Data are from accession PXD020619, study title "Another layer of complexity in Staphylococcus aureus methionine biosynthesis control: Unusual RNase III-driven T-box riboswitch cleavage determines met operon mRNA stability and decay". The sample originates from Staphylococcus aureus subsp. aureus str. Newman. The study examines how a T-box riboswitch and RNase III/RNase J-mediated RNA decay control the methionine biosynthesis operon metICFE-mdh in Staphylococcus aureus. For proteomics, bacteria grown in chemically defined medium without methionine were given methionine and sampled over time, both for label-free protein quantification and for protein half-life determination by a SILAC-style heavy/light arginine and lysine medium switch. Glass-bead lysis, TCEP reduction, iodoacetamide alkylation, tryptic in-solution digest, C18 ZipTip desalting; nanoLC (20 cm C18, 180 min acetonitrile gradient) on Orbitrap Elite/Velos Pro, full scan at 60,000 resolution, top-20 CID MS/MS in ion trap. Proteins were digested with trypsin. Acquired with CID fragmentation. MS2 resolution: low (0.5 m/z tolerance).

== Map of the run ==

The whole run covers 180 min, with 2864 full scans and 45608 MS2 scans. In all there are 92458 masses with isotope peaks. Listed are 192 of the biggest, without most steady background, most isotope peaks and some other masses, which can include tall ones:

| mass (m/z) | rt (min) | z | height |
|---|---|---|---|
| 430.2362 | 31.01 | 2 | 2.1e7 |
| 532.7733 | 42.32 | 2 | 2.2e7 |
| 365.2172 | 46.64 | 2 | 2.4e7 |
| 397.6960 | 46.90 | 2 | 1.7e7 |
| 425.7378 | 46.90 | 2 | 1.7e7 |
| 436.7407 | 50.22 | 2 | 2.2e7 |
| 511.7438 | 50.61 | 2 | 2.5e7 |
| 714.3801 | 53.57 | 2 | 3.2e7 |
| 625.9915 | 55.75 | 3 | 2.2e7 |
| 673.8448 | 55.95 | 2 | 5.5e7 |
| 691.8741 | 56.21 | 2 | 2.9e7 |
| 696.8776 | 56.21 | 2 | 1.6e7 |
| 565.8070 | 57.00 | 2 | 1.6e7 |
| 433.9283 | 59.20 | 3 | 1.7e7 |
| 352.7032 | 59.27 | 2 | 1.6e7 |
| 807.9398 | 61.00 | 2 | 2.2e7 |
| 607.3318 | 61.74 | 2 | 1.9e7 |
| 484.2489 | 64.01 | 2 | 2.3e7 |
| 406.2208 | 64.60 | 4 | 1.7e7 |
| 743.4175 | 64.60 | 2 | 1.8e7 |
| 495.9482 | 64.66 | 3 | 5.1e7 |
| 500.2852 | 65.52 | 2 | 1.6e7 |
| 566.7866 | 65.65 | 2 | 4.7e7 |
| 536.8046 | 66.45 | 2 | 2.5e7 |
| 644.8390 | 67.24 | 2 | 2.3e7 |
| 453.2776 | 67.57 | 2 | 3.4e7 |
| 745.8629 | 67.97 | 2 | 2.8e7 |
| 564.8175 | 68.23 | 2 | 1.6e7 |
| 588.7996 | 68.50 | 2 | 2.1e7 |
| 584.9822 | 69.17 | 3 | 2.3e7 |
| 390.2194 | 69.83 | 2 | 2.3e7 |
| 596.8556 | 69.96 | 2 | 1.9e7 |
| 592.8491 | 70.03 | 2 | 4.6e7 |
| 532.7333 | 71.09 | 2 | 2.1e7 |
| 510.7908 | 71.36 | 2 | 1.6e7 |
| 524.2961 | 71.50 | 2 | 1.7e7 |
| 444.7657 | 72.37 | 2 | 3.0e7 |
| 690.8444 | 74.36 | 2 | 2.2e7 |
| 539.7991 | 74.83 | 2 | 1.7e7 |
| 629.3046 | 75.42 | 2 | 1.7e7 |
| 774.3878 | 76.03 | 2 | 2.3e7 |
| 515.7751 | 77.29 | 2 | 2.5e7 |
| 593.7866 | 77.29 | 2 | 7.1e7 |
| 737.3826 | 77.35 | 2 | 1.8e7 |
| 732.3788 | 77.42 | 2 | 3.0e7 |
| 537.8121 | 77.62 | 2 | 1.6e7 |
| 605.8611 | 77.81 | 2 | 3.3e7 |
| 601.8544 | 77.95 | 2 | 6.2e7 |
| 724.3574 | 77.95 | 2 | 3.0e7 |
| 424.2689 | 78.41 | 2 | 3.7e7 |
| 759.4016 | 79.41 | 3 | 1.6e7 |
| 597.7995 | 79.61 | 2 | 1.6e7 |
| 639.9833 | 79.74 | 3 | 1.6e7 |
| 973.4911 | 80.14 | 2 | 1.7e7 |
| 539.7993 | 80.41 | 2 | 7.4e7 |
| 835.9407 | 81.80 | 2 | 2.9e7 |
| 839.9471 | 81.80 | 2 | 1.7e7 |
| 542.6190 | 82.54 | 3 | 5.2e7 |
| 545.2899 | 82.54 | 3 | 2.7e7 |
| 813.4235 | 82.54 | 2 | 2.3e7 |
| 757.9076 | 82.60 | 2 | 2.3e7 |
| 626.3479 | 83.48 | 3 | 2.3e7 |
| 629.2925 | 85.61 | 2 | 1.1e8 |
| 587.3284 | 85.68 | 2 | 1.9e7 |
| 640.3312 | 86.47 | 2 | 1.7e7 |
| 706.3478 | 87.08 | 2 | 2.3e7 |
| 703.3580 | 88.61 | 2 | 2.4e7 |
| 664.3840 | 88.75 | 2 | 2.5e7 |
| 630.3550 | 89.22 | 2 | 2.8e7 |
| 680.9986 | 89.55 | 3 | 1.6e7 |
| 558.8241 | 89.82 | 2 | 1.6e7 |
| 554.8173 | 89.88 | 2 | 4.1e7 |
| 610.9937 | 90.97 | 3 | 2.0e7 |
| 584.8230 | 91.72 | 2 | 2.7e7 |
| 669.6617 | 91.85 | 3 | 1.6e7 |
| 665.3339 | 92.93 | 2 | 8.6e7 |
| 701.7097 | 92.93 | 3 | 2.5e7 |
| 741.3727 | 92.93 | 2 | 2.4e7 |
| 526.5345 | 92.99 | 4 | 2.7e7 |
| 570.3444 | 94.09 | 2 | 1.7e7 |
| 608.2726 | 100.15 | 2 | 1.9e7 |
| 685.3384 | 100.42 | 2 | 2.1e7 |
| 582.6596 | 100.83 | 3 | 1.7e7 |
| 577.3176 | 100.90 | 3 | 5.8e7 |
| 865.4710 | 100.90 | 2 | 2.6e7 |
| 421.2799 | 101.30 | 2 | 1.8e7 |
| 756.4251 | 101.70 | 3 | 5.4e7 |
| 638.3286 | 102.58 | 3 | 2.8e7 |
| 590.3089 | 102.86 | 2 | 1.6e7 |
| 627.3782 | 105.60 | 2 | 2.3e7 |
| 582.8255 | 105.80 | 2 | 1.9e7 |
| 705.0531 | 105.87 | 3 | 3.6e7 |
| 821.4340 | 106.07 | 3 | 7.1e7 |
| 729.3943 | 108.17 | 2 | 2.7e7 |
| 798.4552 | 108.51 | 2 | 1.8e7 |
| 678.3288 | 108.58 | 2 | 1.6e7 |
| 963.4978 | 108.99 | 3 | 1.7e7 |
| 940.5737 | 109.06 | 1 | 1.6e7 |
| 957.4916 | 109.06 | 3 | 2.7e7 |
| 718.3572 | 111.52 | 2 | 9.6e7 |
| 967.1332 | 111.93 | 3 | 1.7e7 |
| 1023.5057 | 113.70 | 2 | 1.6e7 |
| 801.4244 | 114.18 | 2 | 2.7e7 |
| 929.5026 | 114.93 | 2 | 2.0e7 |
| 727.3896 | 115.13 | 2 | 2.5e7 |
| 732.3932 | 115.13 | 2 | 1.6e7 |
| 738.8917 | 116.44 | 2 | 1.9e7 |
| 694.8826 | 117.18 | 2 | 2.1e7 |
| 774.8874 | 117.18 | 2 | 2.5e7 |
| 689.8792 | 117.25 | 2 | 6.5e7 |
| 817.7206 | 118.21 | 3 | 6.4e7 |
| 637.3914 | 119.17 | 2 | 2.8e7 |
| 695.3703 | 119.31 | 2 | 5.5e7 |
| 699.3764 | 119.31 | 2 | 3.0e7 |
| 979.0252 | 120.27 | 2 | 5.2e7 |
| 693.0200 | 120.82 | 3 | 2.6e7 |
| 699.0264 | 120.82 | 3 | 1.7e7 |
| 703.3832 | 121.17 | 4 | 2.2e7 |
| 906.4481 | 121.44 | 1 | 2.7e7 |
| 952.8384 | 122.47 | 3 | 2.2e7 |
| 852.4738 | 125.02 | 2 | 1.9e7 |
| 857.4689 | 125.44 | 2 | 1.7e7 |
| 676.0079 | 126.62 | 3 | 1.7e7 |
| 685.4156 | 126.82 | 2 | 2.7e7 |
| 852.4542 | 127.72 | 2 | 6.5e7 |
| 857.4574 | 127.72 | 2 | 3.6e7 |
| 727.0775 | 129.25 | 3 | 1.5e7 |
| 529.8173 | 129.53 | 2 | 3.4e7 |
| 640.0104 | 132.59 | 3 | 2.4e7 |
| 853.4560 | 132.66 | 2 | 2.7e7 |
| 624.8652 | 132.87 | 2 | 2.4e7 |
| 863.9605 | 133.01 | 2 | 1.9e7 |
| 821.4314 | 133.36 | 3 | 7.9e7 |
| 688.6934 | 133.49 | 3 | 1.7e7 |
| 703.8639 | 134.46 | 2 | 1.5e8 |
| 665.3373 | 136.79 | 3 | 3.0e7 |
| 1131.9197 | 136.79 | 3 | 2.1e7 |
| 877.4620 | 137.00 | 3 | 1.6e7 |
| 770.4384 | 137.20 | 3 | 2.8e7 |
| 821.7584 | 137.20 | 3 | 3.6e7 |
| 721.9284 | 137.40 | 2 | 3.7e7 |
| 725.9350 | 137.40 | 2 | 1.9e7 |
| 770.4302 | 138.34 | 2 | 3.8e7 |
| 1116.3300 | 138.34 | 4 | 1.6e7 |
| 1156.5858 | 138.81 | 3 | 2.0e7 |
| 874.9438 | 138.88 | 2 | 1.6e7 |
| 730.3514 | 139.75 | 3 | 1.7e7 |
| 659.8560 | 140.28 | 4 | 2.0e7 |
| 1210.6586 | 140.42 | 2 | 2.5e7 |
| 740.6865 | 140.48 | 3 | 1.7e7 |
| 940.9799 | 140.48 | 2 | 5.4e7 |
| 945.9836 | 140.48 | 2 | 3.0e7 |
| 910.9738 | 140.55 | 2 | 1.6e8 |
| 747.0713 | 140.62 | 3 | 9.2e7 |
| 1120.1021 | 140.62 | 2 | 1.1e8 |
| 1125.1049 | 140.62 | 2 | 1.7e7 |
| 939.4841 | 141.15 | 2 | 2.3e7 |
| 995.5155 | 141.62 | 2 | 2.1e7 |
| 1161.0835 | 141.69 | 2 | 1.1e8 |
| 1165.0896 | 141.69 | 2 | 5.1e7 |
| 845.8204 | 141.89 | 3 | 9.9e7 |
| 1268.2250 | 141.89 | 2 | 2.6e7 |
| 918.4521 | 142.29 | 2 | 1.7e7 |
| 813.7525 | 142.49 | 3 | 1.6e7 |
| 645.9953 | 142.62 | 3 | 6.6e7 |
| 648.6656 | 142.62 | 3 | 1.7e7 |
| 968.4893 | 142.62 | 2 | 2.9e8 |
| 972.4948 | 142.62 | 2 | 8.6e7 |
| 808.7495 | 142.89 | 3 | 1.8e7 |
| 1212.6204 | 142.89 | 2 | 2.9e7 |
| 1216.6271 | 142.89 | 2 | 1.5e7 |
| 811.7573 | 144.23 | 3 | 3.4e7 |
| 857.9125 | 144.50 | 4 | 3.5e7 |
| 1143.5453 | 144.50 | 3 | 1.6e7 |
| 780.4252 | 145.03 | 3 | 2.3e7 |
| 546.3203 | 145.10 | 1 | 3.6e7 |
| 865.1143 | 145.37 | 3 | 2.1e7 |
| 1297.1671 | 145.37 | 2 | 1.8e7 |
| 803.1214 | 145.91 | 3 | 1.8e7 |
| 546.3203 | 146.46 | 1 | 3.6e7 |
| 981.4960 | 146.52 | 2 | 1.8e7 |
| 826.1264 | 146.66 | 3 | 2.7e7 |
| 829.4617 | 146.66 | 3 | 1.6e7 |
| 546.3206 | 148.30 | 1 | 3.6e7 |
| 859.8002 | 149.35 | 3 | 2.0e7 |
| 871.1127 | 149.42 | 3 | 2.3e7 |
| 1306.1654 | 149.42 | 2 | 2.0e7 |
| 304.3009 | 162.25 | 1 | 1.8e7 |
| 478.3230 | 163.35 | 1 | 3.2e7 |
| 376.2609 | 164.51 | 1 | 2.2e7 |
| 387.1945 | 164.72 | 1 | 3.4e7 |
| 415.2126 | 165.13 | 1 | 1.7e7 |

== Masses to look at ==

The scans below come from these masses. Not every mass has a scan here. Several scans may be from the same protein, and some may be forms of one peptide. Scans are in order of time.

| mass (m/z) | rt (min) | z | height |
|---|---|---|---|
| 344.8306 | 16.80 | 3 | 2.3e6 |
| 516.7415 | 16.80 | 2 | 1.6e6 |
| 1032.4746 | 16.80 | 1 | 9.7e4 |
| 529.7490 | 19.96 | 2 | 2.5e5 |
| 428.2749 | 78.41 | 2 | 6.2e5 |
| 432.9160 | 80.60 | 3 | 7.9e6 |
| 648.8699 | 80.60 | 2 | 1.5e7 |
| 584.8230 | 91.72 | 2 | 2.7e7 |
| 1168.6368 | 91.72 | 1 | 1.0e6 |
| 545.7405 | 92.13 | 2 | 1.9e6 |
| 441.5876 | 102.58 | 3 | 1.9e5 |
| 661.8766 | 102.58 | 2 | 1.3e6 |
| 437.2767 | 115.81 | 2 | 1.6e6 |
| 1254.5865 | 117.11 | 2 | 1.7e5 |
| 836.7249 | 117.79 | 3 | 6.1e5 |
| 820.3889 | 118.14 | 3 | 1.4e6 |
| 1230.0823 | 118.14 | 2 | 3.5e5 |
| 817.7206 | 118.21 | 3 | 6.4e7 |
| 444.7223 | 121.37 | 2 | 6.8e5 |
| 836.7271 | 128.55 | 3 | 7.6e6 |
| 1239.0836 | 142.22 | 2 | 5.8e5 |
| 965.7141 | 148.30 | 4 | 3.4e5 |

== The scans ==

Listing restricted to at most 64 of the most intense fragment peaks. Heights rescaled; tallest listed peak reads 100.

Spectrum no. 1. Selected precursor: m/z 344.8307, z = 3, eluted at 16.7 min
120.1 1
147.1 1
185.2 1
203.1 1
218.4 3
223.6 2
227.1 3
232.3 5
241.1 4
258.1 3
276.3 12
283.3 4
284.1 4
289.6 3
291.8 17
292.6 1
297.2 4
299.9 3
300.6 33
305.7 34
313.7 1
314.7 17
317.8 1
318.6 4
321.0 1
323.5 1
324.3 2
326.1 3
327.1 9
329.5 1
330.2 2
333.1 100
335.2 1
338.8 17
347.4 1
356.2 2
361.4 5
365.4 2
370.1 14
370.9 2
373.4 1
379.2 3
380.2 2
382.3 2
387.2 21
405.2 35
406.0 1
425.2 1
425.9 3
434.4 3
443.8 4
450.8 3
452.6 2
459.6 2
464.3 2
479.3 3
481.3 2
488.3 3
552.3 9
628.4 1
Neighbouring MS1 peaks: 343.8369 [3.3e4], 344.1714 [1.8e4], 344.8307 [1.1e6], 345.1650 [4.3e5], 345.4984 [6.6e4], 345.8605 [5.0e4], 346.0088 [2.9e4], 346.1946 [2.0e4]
Interpreted peaks: 241.1 (b5++); 258.1 (y2-H2O+); 276.3 (y2+); 305.7 (b6-H2O++); 314.7 (b6++); 327.1 (y5++); 338.8 (precursor-H2O+++); 370.1 (b7-H2O++); 379.2 (b7++); 387.2 (y3-H2O+); 405.2 (y3+); 406.0 (y3+ isotope); 443.8 (b8++); 481.3 (b5+); 488.3 (y8++); 552.3 (y4+)
Best candidate: GGHQTFEEK
Estimated probability: 99%

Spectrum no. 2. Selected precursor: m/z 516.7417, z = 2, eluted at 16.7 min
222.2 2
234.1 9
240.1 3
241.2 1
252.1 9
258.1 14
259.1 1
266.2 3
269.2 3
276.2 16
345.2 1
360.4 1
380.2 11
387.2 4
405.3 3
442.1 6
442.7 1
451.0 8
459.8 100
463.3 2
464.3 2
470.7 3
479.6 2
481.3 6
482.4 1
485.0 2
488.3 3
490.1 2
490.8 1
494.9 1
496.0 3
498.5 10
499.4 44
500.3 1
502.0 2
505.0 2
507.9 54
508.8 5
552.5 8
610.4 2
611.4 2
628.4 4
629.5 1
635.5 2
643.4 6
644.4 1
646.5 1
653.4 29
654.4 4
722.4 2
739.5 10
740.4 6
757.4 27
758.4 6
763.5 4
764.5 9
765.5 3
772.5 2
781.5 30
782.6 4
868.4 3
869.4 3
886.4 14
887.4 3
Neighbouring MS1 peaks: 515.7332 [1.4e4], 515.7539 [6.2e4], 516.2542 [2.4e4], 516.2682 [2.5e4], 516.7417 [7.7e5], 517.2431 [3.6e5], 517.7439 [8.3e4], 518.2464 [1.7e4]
Same neutral mass as scan 1, at another charge and at about the same time. Shared peaks include scan 1's b5+, y2+, y3+ and y4+.
Interpreted peaks: 234.1 (b3-H2O+); 252.1 (b3+); 276.2 (y2+); 380.2 (b4+); 387.2 (y3-H2O+); 405.3 (y3+); 459.8 (y7++); 463.3 (b5-H2O+); 481.3 (b5+); 482.4 (b5+ isotope); 507.9 (precursor-H2O++); 552.5 (y4+); 610.4 (b6-H2O+); 628.4 (b6+); 629.5 (b6+ isotope); 653.4 (y5+); 654.4 (y5+ isotope); 739.5 (b7-H2O+); 757.4 (b7+); 758.4 (b7+ isotope); 763.5 (y6-H2O+); 764.5 (y6-NH3+); 765.5 (y6-NH3+ isotope); 781.5 (y6+); 782.6 (y6+ isotope); 868.4 (b8-H2O+); 869.4 (b8-NH3+); 886.4 (b8+); 887.4 (b8+ isotope)
Best candidate: GGHQTFEEK
Estimated probability: 99%

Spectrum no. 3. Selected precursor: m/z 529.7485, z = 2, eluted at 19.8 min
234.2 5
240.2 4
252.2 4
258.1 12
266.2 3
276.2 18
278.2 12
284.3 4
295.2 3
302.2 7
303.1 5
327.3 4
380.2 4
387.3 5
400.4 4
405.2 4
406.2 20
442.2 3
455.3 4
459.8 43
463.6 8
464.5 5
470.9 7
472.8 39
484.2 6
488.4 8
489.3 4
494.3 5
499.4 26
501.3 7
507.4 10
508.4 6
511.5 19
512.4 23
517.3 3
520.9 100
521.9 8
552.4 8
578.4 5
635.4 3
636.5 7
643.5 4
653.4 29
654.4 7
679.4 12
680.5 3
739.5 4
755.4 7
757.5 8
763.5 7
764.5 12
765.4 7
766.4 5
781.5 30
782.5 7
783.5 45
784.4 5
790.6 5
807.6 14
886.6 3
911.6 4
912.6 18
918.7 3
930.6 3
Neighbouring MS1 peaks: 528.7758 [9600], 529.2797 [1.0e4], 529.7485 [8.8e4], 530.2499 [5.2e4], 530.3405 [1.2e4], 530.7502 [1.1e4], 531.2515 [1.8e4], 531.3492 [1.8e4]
Against scan 1, this peptide measures about 26.01 Da heavier. The peaks in common include that scan's y2+, y3+, y4+ and y8++. Moved by the same mass: that scan's b5+ to 507.4.
Interpreted peaks: 276.2 (y2+); 278.2 (b3+); 387.3 (y3-H2O+); 405.2 (y3+); 406.2 (b4+); 459.8 (y7++); 488.4 (y8++); 507.4 (b5+); 520.9 (precursor-H2O++); 552.4 (y4+); 635.4 (y5-H2O+); 653.4 (y5+); 654.4 (b6+); 763.5 (y6-H2O+); 764.5 (y6-NH3+); 781.5 (y6+); 782.5 (y6+ isotope); 783.5 (b7+); 784.4 (b7+ isotope); 912.6 (b8+)
Best candidate: [+26.0157]-GGHQTFEEK
Estimated probability: 85%

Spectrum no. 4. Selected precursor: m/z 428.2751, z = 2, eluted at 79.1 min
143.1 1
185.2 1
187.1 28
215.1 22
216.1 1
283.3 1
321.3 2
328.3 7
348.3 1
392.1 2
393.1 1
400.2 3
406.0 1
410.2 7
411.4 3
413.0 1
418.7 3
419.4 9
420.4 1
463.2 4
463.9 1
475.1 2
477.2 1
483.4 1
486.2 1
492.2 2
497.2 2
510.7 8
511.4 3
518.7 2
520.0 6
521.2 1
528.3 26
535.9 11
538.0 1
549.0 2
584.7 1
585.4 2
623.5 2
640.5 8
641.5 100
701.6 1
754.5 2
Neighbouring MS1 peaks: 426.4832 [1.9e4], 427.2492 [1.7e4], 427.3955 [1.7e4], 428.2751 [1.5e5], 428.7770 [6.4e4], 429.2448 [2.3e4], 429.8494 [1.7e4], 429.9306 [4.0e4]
Interpreted peaks: 187.1 (a2+); 215.1 (b2+); 328.3 (b3+); 419.4 (precursor-H2O++); 511.4 (y4-NH3+); 528.3 (y4+); 641.5 (y5+)
Best candidate: TLLPLYK[+8.0142]
Estimated probability: 99%

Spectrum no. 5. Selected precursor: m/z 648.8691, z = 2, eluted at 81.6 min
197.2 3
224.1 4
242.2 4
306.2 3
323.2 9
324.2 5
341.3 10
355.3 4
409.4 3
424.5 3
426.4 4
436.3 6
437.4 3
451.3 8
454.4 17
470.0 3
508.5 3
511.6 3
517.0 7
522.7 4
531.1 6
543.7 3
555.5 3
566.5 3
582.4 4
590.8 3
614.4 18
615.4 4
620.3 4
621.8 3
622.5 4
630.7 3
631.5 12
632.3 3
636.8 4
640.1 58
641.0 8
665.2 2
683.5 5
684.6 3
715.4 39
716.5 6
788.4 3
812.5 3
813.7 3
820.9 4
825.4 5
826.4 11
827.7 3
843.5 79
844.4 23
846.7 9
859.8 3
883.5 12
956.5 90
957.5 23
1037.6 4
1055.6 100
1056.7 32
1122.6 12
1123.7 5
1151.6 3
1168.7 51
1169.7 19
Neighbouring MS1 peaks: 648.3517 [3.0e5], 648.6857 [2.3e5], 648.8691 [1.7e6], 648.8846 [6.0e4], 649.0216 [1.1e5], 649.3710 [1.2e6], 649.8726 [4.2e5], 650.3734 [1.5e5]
Interpreted peaks: 224.1 (b2-H2O+); 242.2 (b2+); 323.2 (b3-H2O+); 341.3 (b3+); 426.4 (a4+); 436.3 (b4-H2O+); 451.3 (y3+); 454.4 (b4+); 582.4 (b5+); 614.4 (y4+); 615.4 (y4+ isotope); 640.1 (precursor-H2O++); 683.5 (b6+); 715.4 (y5+); 716.5 (y5+ isotope); 825.4 (y6-H2O+); 826.4 (y6-NH3+); 843.5 (y6+); 844.4 (y6+ isotope); 846.7 (b7+); 956.5 (y7+); 957.5 (y7+ isotope); 1037.6 (y8-H2O+); 1055.6 (y8+); 1056.7 (y8+ isotope); 1122.6 (b9+); 1123.7 (b9+ isotope); 1151.6 (y9-NH3+); 1168.7 (y9+); 1169.7 (y9+ isotope)
Best candidate: KLVIQTYFER
Estimated probability: 99%

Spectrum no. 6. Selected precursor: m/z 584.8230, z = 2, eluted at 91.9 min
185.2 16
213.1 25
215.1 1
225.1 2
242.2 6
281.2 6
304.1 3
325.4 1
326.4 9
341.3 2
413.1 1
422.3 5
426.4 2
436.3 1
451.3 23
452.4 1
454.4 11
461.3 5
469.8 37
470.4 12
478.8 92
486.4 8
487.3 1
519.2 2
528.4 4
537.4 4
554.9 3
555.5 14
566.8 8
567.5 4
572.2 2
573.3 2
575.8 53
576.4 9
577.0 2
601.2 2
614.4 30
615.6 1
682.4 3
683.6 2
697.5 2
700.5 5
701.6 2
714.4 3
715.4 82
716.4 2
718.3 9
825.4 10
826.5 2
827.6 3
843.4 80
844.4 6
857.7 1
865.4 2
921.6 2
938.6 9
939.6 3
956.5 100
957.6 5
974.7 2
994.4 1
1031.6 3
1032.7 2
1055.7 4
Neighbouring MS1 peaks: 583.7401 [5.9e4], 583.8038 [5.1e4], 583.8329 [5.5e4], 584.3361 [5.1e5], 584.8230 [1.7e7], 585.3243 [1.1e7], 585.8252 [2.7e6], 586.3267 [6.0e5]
Compared with scan 5, this peptide measures about 128.09 Da lighter. The peaks in common include that scan's y3+, y4+, y5+, y6+, y7+ and y8+. Moved by the same mass: that scan's b3+ to 213.1 (b2+ here), b4+ to 326.4 (b3+ here), b5+ to 454.4 (b4+ here), b6+ to 555.5 (b5+ here).
Interpreted peaks: 185.2 (a2+); 213.1 (b2+); 304.1 (y2+); 326.4 (b3+); 422.3 (y6++); 451.3 (y3+); 452.4 (y3+ isotope); 454.4 (b4+); 469.8 (y7-H2O++); 478.8 (y7++); 528.4 (y8++); 537.4 (b5-H2O+); 555.5 (b5+); 575.8 (precursor-H2O++); 614.4 (y4+); 697.5 (y5-H2O+); 700.5 (b6-H2O+); 701.6 (b6-H2O+ isotope); 715.4 (y5+); 716.4 (y5+ isotope); 825.4 (y6-H2O+); 843.4 (y6+); 844.4 (y6+ isotope); 865.4 (b7+); 938.6 (y7-H2O+); 939.6 (y7-H2O+ isotope); 956.5 (y7+); 957.6 (y7+ isotope); 1055.7 (y8+)
Best candidate: LVIQTYFER
Estimated probability: 99%

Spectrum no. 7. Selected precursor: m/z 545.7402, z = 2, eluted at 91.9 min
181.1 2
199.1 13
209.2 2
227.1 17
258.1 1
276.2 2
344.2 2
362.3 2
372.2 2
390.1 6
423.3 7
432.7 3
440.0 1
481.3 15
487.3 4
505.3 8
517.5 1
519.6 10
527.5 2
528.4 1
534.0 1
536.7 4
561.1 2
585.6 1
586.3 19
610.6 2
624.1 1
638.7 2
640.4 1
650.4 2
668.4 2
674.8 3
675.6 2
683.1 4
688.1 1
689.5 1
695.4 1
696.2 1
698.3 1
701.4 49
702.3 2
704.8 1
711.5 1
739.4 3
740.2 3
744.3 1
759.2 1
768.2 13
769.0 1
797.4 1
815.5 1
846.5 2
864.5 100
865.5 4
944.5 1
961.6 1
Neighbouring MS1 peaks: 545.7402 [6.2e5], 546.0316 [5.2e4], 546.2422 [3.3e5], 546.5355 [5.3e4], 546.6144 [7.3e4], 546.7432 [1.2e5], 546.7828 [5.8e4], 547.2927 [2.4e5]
Interpreted peaks: no assignments
Best candidate: none found

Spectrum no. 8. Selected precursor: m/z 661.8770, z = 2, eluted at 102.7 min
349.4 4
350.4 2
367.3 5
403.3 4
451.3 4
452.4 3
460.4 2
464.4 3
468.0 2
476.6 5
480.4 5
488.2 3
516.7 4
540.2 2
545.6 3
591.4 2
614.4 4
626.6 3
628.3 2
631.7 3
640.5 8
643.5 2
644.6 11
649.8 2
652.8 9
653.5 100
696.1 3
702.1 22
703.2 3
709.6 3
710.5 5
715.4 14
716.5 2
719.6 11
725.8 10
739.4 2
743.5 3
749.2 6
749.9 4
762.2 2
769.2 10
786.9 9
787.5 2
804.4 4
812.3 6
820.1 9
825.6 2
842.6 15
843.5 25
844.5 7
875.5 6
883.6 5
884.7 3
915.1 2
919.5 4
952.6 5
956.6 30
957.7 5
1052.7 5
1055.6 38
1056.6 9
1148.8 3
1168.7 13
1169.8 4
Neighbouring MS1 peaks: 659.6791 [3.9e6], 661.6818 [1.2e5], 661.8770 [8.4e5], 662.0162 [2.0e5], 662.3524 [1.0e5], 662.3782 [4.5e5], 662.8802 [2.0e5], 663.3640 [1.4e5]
Against scan 5, the neutral mass is about 26.02 Da heavier. Recurring here: scan 5's y3+, y4+, y5+, y6+, y7+, y8+ and y9+. Moved by the same mass: scan 5's b3+ to 367.3, b4+ to 480.4, b6+ to 709.6, b9+ to 1148.8.
Interpreted peaks: 349.4 (b3-H2O+); 367.3 (b3+); 451.3 (y3+); 480.4 (b4+); 591.4 (b5-NH3+); 614.4 (y4+); 652.8 (precursor-H2O++); 709.6 (b6+); 715.4 (y5+); 716.5 (y5+ isotope); 843.5 (y6+); 844.5 (y6+ isotope); 956.6 (y7+); 957.7 (y7+ isotope); 1055.6 (y8+); 1056.6 (y8+ isotope); 1148.8 (b9+); 1168.7 (y9+); 1169.8 (y9+ isotope)
Best candidate: [+26.0157]-KLVIQTYFER
Estimated probability: 85%

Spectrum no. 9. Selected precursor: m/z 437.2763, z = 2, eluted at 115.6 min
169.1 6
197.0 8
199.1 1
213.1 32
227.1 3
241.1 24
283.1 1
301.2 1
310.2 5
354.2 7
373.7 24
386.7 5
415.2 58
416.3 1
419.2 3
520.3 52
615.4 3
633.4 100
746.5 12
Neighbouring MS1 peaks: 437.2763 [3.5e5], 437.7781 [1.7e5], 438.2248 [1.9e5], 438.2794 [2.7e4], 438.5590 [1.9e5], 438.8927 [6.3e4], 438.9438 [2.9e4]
Interpreted peaks: 213.1 (a2+); 241.1 (b2+); 310.2 (y2+); 354.2 (b3+); 373.7 (y6++); 520.3 (y4+); 615.4 (y5-H2O+); 633.4 (y5+); 746.5 (y6+)
Best candidate: [+26.0157]-TLLPLYK
Estimated probability: 75%

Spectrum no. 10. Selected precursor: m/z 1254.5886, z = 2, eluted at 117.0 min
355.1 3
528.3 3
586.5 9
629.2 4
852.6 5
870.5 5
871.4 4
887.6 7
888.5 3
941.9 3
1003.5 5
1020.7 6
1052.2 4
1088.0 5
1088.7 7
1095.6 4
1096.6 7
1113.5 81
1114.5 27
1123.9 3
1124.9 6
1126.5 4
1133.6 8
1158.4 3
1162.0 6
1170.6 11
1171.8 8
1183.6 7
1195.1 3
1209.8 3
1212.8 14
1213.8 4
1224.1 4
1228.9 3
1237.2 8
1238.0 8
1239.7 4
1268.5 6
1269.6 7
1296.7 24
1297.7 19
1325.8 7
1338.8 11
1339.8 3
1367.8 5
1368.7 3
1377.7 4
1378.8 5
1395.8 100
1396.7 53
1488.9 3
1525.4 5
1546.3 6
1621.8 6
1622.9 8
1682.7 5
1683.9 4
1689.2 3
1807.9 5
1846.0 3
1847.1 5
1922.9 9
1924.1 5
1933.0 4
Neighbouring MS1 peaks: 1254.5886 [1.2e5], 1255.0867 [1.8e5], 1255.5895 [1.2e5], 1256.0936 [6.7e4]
Interpreted peaks: 586.5 (y5+); 870.5 (y7-NH3+); 887.6 (y7+); 888.5 (y7+ isotope); 1003.5 (b7-NH3+); 1020.7 (b7+); 1095.6 (y9-H2O+); 1096.6 (y9-NH3+); 1113.5 (y9+); 1114.5 (y9+ isotope); 1183.6 (b8+); 1212.8 (y10+); 1213.8 (y10+ isotope); 1296.7 (b9+); 1297.7 (b9+ isotope); 1325.8 (y11+); 1367.8 (a10+); 1377.7 (b10-H2O+); 1378.8 (b10-NH3+); 1395.8 (b10+); 1396.7 (b10+ isotope); 1488.9 (y12+); 1621.8 (b12+); 1807.9 (b13+); 1846.0 (y14+); 1922.9 (b14+); 1924.1 (b14+ isotope)
Best candidate: WFNTNYH[+57.0215]YIVPEWDNVEPK
Estimated probability: 90%

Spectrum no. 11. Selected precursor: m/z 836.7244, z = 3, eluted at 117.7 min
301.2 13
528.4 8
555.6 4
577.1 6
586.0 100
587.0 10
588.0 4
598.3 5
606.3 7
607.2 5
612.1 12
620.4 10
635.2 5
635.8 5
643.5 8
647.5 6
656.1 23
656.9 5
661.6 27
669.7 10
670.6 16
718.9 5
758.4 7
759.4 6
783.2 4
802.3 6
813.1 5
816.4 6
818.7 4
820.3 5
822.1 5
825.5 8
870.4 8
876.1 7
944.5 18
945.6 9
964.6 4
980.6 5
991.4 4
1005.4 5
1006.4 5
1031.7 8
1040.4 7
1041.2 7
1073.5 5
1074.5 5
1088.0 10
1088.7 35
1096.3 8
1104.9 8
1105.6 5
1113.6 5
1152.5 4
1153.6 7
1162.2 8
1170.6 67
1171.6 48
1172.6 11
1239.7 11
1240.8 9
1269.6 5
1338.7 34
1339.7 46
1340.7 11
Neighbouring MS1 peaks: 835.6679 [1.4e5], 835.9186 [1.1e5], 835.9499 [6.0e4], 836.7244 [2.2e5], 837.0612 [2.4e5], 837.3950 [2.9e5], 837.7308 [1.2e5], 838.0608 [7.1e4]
Interpreted peaks: no assignments
Best candidate: none found

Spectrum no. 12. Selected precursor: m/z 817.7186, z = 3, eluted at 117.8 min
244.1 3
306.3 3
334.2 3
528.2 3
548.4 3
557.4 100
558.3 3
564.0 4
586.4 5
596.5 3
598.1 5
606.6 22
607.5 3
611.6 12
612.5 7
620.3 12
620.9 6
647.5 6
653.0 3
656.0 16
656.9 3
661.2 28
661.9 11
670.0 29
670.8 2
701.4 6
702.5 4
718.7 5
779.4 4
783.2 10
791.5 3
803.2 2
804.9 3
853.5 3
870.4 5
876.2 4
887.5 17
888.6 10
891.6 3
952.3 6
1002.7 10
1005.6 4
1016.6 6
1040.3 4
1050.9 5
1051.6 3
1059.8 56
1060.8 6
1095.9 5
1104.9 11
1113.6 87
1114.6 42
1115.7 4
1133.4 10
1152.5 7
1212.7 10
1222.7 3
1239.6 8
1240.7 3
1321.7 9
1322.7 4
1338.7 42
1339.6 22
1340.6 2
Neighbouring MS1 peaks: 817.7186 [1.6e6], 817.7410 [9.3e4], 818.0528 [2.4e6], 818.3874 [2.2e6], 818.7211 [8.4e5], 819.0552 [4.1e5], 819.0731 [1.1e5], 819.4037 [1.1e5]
Relative to scan 10, this peptide measures about 57.03 Da lighter. The peaks in common include that scan's y5+, y7+, y9+ and y10+. Shifted by that mass: that scan's b9+ to 1239.6, b10+ to 1338.7.
Interpreted peaks: 244.1 (y2+); 334.2 (b2+); 557.4 (y9++); 586.4 (y5+); 611.6 (b9-H2O++ or b9-NH3++); 620.3 (b9++); 661.2 (b10-H2O++ or b10-NH3++); 670.0 (b10++); 701.4 (y6+); 783.2 (b12++); 870.4 (y7-NH3+); 876.2 (b13++); 887.5 (y7+); 888.6 (y7+ isotope); 1002.7 (y16++); 1016.6 (y8+); 1040.3 (b16++); 1059.8 (y17++); 1104.9 (b17++); 1113.6 (y9+); 1114.6 (y9+ isotope); 1133.4 (y18++); 1212.7 (y10+); 1239.6 (b9+); 1240.7 (b9+ isotope); 1321.7 (b10-NH3+); 1322.7 (b10-NH3+ isotope); 1338.7 (b10+); 1339.6 (b10+ isotope)
Best candidate: WFNTNYHYIVPEWDNVEPK
Estimated probability: 99%

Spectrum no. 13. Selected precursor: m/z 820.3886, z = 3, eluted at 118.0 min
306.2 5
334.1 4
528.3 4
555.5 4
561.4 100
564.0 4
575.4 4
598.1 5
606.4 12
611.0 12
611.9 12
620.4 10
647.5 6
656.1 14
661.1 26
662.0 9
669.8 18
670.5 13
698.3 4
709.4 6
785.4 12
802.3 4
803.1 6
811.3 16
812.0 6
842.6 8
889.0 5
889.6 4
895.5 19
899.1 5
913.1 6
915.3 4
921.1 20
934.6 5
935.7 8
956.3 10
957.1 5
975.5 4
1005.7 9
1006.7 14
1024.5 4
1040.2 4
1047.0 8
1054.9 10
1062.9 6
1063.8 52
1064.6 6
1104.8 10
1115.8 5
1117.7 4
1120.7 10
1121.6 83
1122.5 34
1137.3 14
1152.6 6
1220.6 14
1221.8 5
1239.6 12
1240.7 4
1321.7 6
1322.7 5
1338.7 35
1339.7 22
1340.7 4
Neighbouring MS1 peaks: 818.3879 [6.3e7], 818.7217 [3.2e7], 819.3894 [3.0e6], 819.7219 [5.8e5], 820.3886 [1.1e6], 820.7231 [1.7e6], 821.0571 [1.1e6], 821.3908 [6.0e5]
Against scan 12, this peptide measures about 8.01 Da heavier. The peaks in common include that scan's b2+, b9+, b9++, b10+, b10++, b16++ and b17++. Shifted by that mass, divided by the ion's charge: scan 12's y7+ to 895.5, y8+ to 1024.5, y9+ to 1121.6, y9++ to 561.4, y10+ to 1220.6.
Interpreted peaks: 306.2 (a2+); 334.1 (b2+); 561.4 (y9++); 611.0 (y10++); 620.4 (b9++); 669.8 (b10++); 895.5 (y7+); 899.1 (y14++); 956.3 (y15++); 1006.7 (y16++); 1024.5 (y8+); 1040.2 (b16++); 1063.8 (y17++); 1104.8 (b17++); 1121.6 (y9+); 1122.5 (y9+ isotope); 1137.3 (y18++); 1220.6 (y10+); 1221.8 (y10+ isotope); 1239.6 (b9+); 1240.7 (b9+ isotope); 1321.7 (b10-NH3+); 1322.7 (b10-NH3+ isotope); 1338.7 (b10+); 1339.7 (b10+ isotope)
Best candidate: WFNTNYHYIVPEWDNVEPK[+8.0142]
Estimated probability: 99%

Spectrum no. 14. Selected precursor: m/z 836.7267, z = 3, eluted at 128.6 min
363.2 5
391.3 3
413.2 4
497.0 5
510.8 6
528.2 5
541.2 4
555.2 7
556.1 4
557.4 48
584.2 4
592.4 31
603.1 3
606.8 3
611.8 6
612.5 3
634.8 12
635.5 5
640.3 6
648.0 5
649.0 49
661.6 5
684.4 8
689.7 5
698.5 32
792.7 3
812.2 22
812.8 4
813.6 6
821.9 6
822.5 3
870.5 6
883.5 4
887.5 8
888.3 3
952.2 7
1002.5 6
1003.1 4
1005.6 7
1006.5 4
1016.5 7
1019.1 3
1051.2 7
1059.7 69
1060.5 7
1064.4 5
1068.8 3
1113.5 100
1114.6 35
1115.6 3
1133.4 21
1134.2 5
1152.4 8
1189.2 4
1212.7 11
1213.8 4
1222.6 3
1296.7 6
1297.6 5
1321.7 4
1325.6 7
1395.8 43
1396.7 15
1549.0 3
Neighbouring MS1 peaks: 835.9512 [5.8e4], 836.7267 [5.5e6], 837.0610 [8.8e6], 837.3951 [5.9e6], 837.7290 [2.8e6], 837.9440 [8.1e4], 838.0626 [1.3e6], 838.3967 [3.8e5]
The same neutral mass as scan 10, in a different charge state, but 12 min later. A modification may sit on another residue here, which would move the fragments between the two sites. The peaks in common include that scan's b9+, b10+, y7+, y9+, y10+ and y11+.
Interpreted peaks: 363.2 (a2+); 391.3 (b2+); 510.8 (b7++); 557.4 (y9++); 592.4 (b8++); 606.8 (y10++); 649.0 (b9++); 684.4 (y6-NH3+); 698.5 (b10++); 813.6 (y13++); 870.5 (y7-NH3+); 883.5 (b6+); 887.5 (y7+); 888.3 (y7+ isotope); 952.2 (y15++); 1016.5 (y8+); 1019.1 (b15++); 1059.7 (y17++); 1113.5 (y9+); 1114.6 (y9+ isotope); 1133.4 (y18++ or b17++); 1212.7 (y10+); 1213.8 (y10+ isotope); 1296.7 (b9+); 1297.6 (b9+ isotope); 1325.6 (y11+); 1395.8 (b10+); 1396.7 (b10+ isotope)
Best candidate: [+57.0215]-WFNTNYHYIVPEWDNVEPK
Estimated probability: 70%

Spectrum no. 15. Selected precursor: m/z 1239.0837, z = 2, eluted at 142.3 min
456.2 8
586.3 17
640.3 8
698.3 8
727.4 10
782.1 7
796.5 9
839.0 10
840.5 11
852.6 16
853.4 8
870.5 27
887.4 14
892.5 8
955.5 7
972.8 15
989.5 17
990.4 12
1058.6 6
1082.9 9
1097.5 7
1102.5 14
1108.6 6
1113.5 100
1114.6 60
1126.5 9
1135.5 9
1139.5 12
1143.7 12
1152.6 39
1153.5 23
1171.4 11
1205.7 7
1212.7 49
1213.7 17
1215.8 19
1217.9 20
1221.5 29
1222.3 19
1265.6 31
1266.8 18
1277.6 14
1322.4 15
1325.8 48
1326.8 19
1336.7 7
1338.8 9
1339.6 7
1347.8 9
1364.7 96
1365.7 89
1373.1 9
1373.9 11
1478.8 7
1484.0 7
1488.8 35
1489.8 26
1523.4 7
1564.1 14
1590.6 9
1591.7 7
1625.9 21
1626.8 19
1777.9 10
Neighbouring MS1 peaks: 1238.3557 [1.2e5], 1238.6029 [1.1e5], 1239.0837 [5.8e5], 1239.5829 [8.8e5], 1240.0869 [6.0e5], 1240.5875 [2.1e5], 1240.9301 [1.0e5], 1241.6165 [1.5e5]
Interpreted peaks: 456.2 (b3-H2O+); 586.3 (y5+); 852.6 (b6+); 853.4 (b6+ isotope); 870.5 (y7-NH3+); 887.4 (y7+); 989.5 (b7+); 990.4 (b7+ isotope); 1108.6 (b17-H2O++); 1113.5 (y9+); 1114.6 (y9+ isotope); 1135.5 (b8-NH3+); 1152.6 (b8+); 1153.5 (b8+ isotope); 1212.7 (y10+); 1213.7 (y10+ isotope); 1265.6 (b9+); 1266.8 (b9+ isotope); 1325.8 (y11+); 1326.8 (y11+ isotope); 1336.7 (a10+); 1364.7 (b10+); 1365.7 (b10+ isotope); 1488.8 (y12+); 1489.8 (y12+ isotope); 1625.9 (y13+); 1626.8 (y13+ isotope)
Best candidate: [+26.0157]-WFNTNYHYIVPEWDNVEPK
Estimated probability: 35%

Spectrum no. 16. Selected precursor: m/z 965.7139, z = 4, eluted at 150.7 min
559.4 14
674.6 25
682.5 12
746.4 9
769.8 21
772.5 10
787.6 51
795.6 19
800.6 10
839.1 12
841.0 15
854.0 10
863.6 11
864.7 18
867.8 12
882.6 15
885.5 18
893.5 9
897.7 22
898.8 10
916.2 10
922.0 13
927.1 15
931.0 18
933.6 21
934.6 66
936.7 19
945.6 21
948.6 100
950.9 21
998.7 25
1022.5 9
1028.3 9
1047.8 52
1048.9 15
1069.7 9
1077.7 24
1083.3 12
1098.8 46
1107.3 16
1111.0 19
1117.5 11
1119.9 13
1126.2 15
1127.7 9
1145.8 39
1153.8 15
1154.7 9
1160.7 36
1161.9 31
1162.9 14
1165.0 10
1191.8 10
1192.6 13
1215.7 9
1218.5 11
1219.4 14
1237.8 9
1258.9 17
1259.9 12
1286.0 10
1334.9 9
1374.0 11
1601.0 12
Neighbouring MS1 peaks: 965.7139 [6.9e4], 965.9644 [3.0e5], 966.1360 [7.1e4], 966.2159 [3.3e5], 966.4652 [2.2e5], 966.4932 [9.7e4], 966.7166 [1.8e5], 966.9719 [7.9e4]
Interpreted peaks: 795.6 (y6+); 800.6 (b7-H2O+); 882.6 (y7+); 933.6 (b8+); 1098.8 (y9+)
Best candidate: EVFESLIDAGAEYIQVDEPILVTDDSESYENITR
Estimated probability: 60%

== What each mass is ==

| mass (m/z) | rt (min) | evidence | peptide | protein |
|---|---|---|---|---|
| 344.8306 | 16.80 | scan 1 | GGHQTFEEK | metE |
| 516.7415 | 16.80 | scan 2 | GGHQTFEEK | metE |
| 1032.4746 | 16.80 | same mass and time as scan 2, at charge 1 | GGHQTFEEK | metE |
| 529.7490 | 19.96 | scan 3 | [+26.0157]-GGHQTFEEK | metE |
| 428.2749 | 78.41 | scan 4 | TLLPLYK[+8.0142] | metE |
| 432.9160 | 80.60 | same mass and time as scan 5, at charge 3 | KLVIQTYFER | metE |
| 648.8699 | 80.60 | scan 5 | KLVIQTYFER | metE |
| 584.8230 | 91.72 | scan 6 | LVIQTYFER | metE |
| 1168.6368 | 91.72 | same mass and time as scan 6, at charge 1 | LVIQTYFER | metE |
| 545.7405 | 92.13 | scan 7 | not assigned | - |
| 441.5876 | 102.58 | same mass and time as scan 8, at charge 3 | [+26.0157]-KLVIQTYFER | metE |
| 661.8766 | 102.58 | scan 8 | [+26.0157]-KLVIQTYFER | metE |
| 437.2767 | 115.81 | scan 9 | [+26.0157]-TLLPLYK (uncertain) | metE, if the peptide is right |
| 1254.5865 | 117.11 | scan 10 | WFNTNYH[+57.0215]YIVPEWDNVEPK | metE |
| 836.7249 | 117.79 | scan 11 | not assigned | - |
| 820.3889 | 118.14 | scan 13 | WFNTNYHYIVPEWDNVEPK[+8.0142] | metE |
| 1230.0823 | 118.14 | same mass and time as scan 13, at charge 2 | WFNTNYHYIVPEWDNVEPK[+8.0142] | metE |
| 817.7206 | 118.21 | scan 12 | WFNTNYHYIVPEWDNVEPK | metE |
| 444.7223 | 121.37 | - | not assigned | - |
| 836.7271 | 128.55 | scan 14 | [+57.0215]-WFNTNYHYIVPEWDNVEPK (uncertain) | metE, if the peptide is right |
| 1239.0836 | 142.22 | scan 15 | [+26.0157]-WFNTNYHYIVPEWDNVEPK (only a guess) | metE, if the peptide is right |
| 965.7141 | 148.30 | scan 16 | EVFESLIDAGAEYIQVDEPILVTDDSESYENITR (uncertain) | metE, if the peptide is right |

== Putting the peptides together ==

- Scans 1, 2, 3, 4, 5, 6, 8, 10, 12 and 13: 5 peptides of 5-methyltetrahydropteroyltriglutamate--homocysteine methyltransferase (metE, A6QE38). These scans cover residues 113-131, 167-175, 178-184 and 232-241 of its 742 residues. Scans 9, 14, 15 and 16 may belong here too.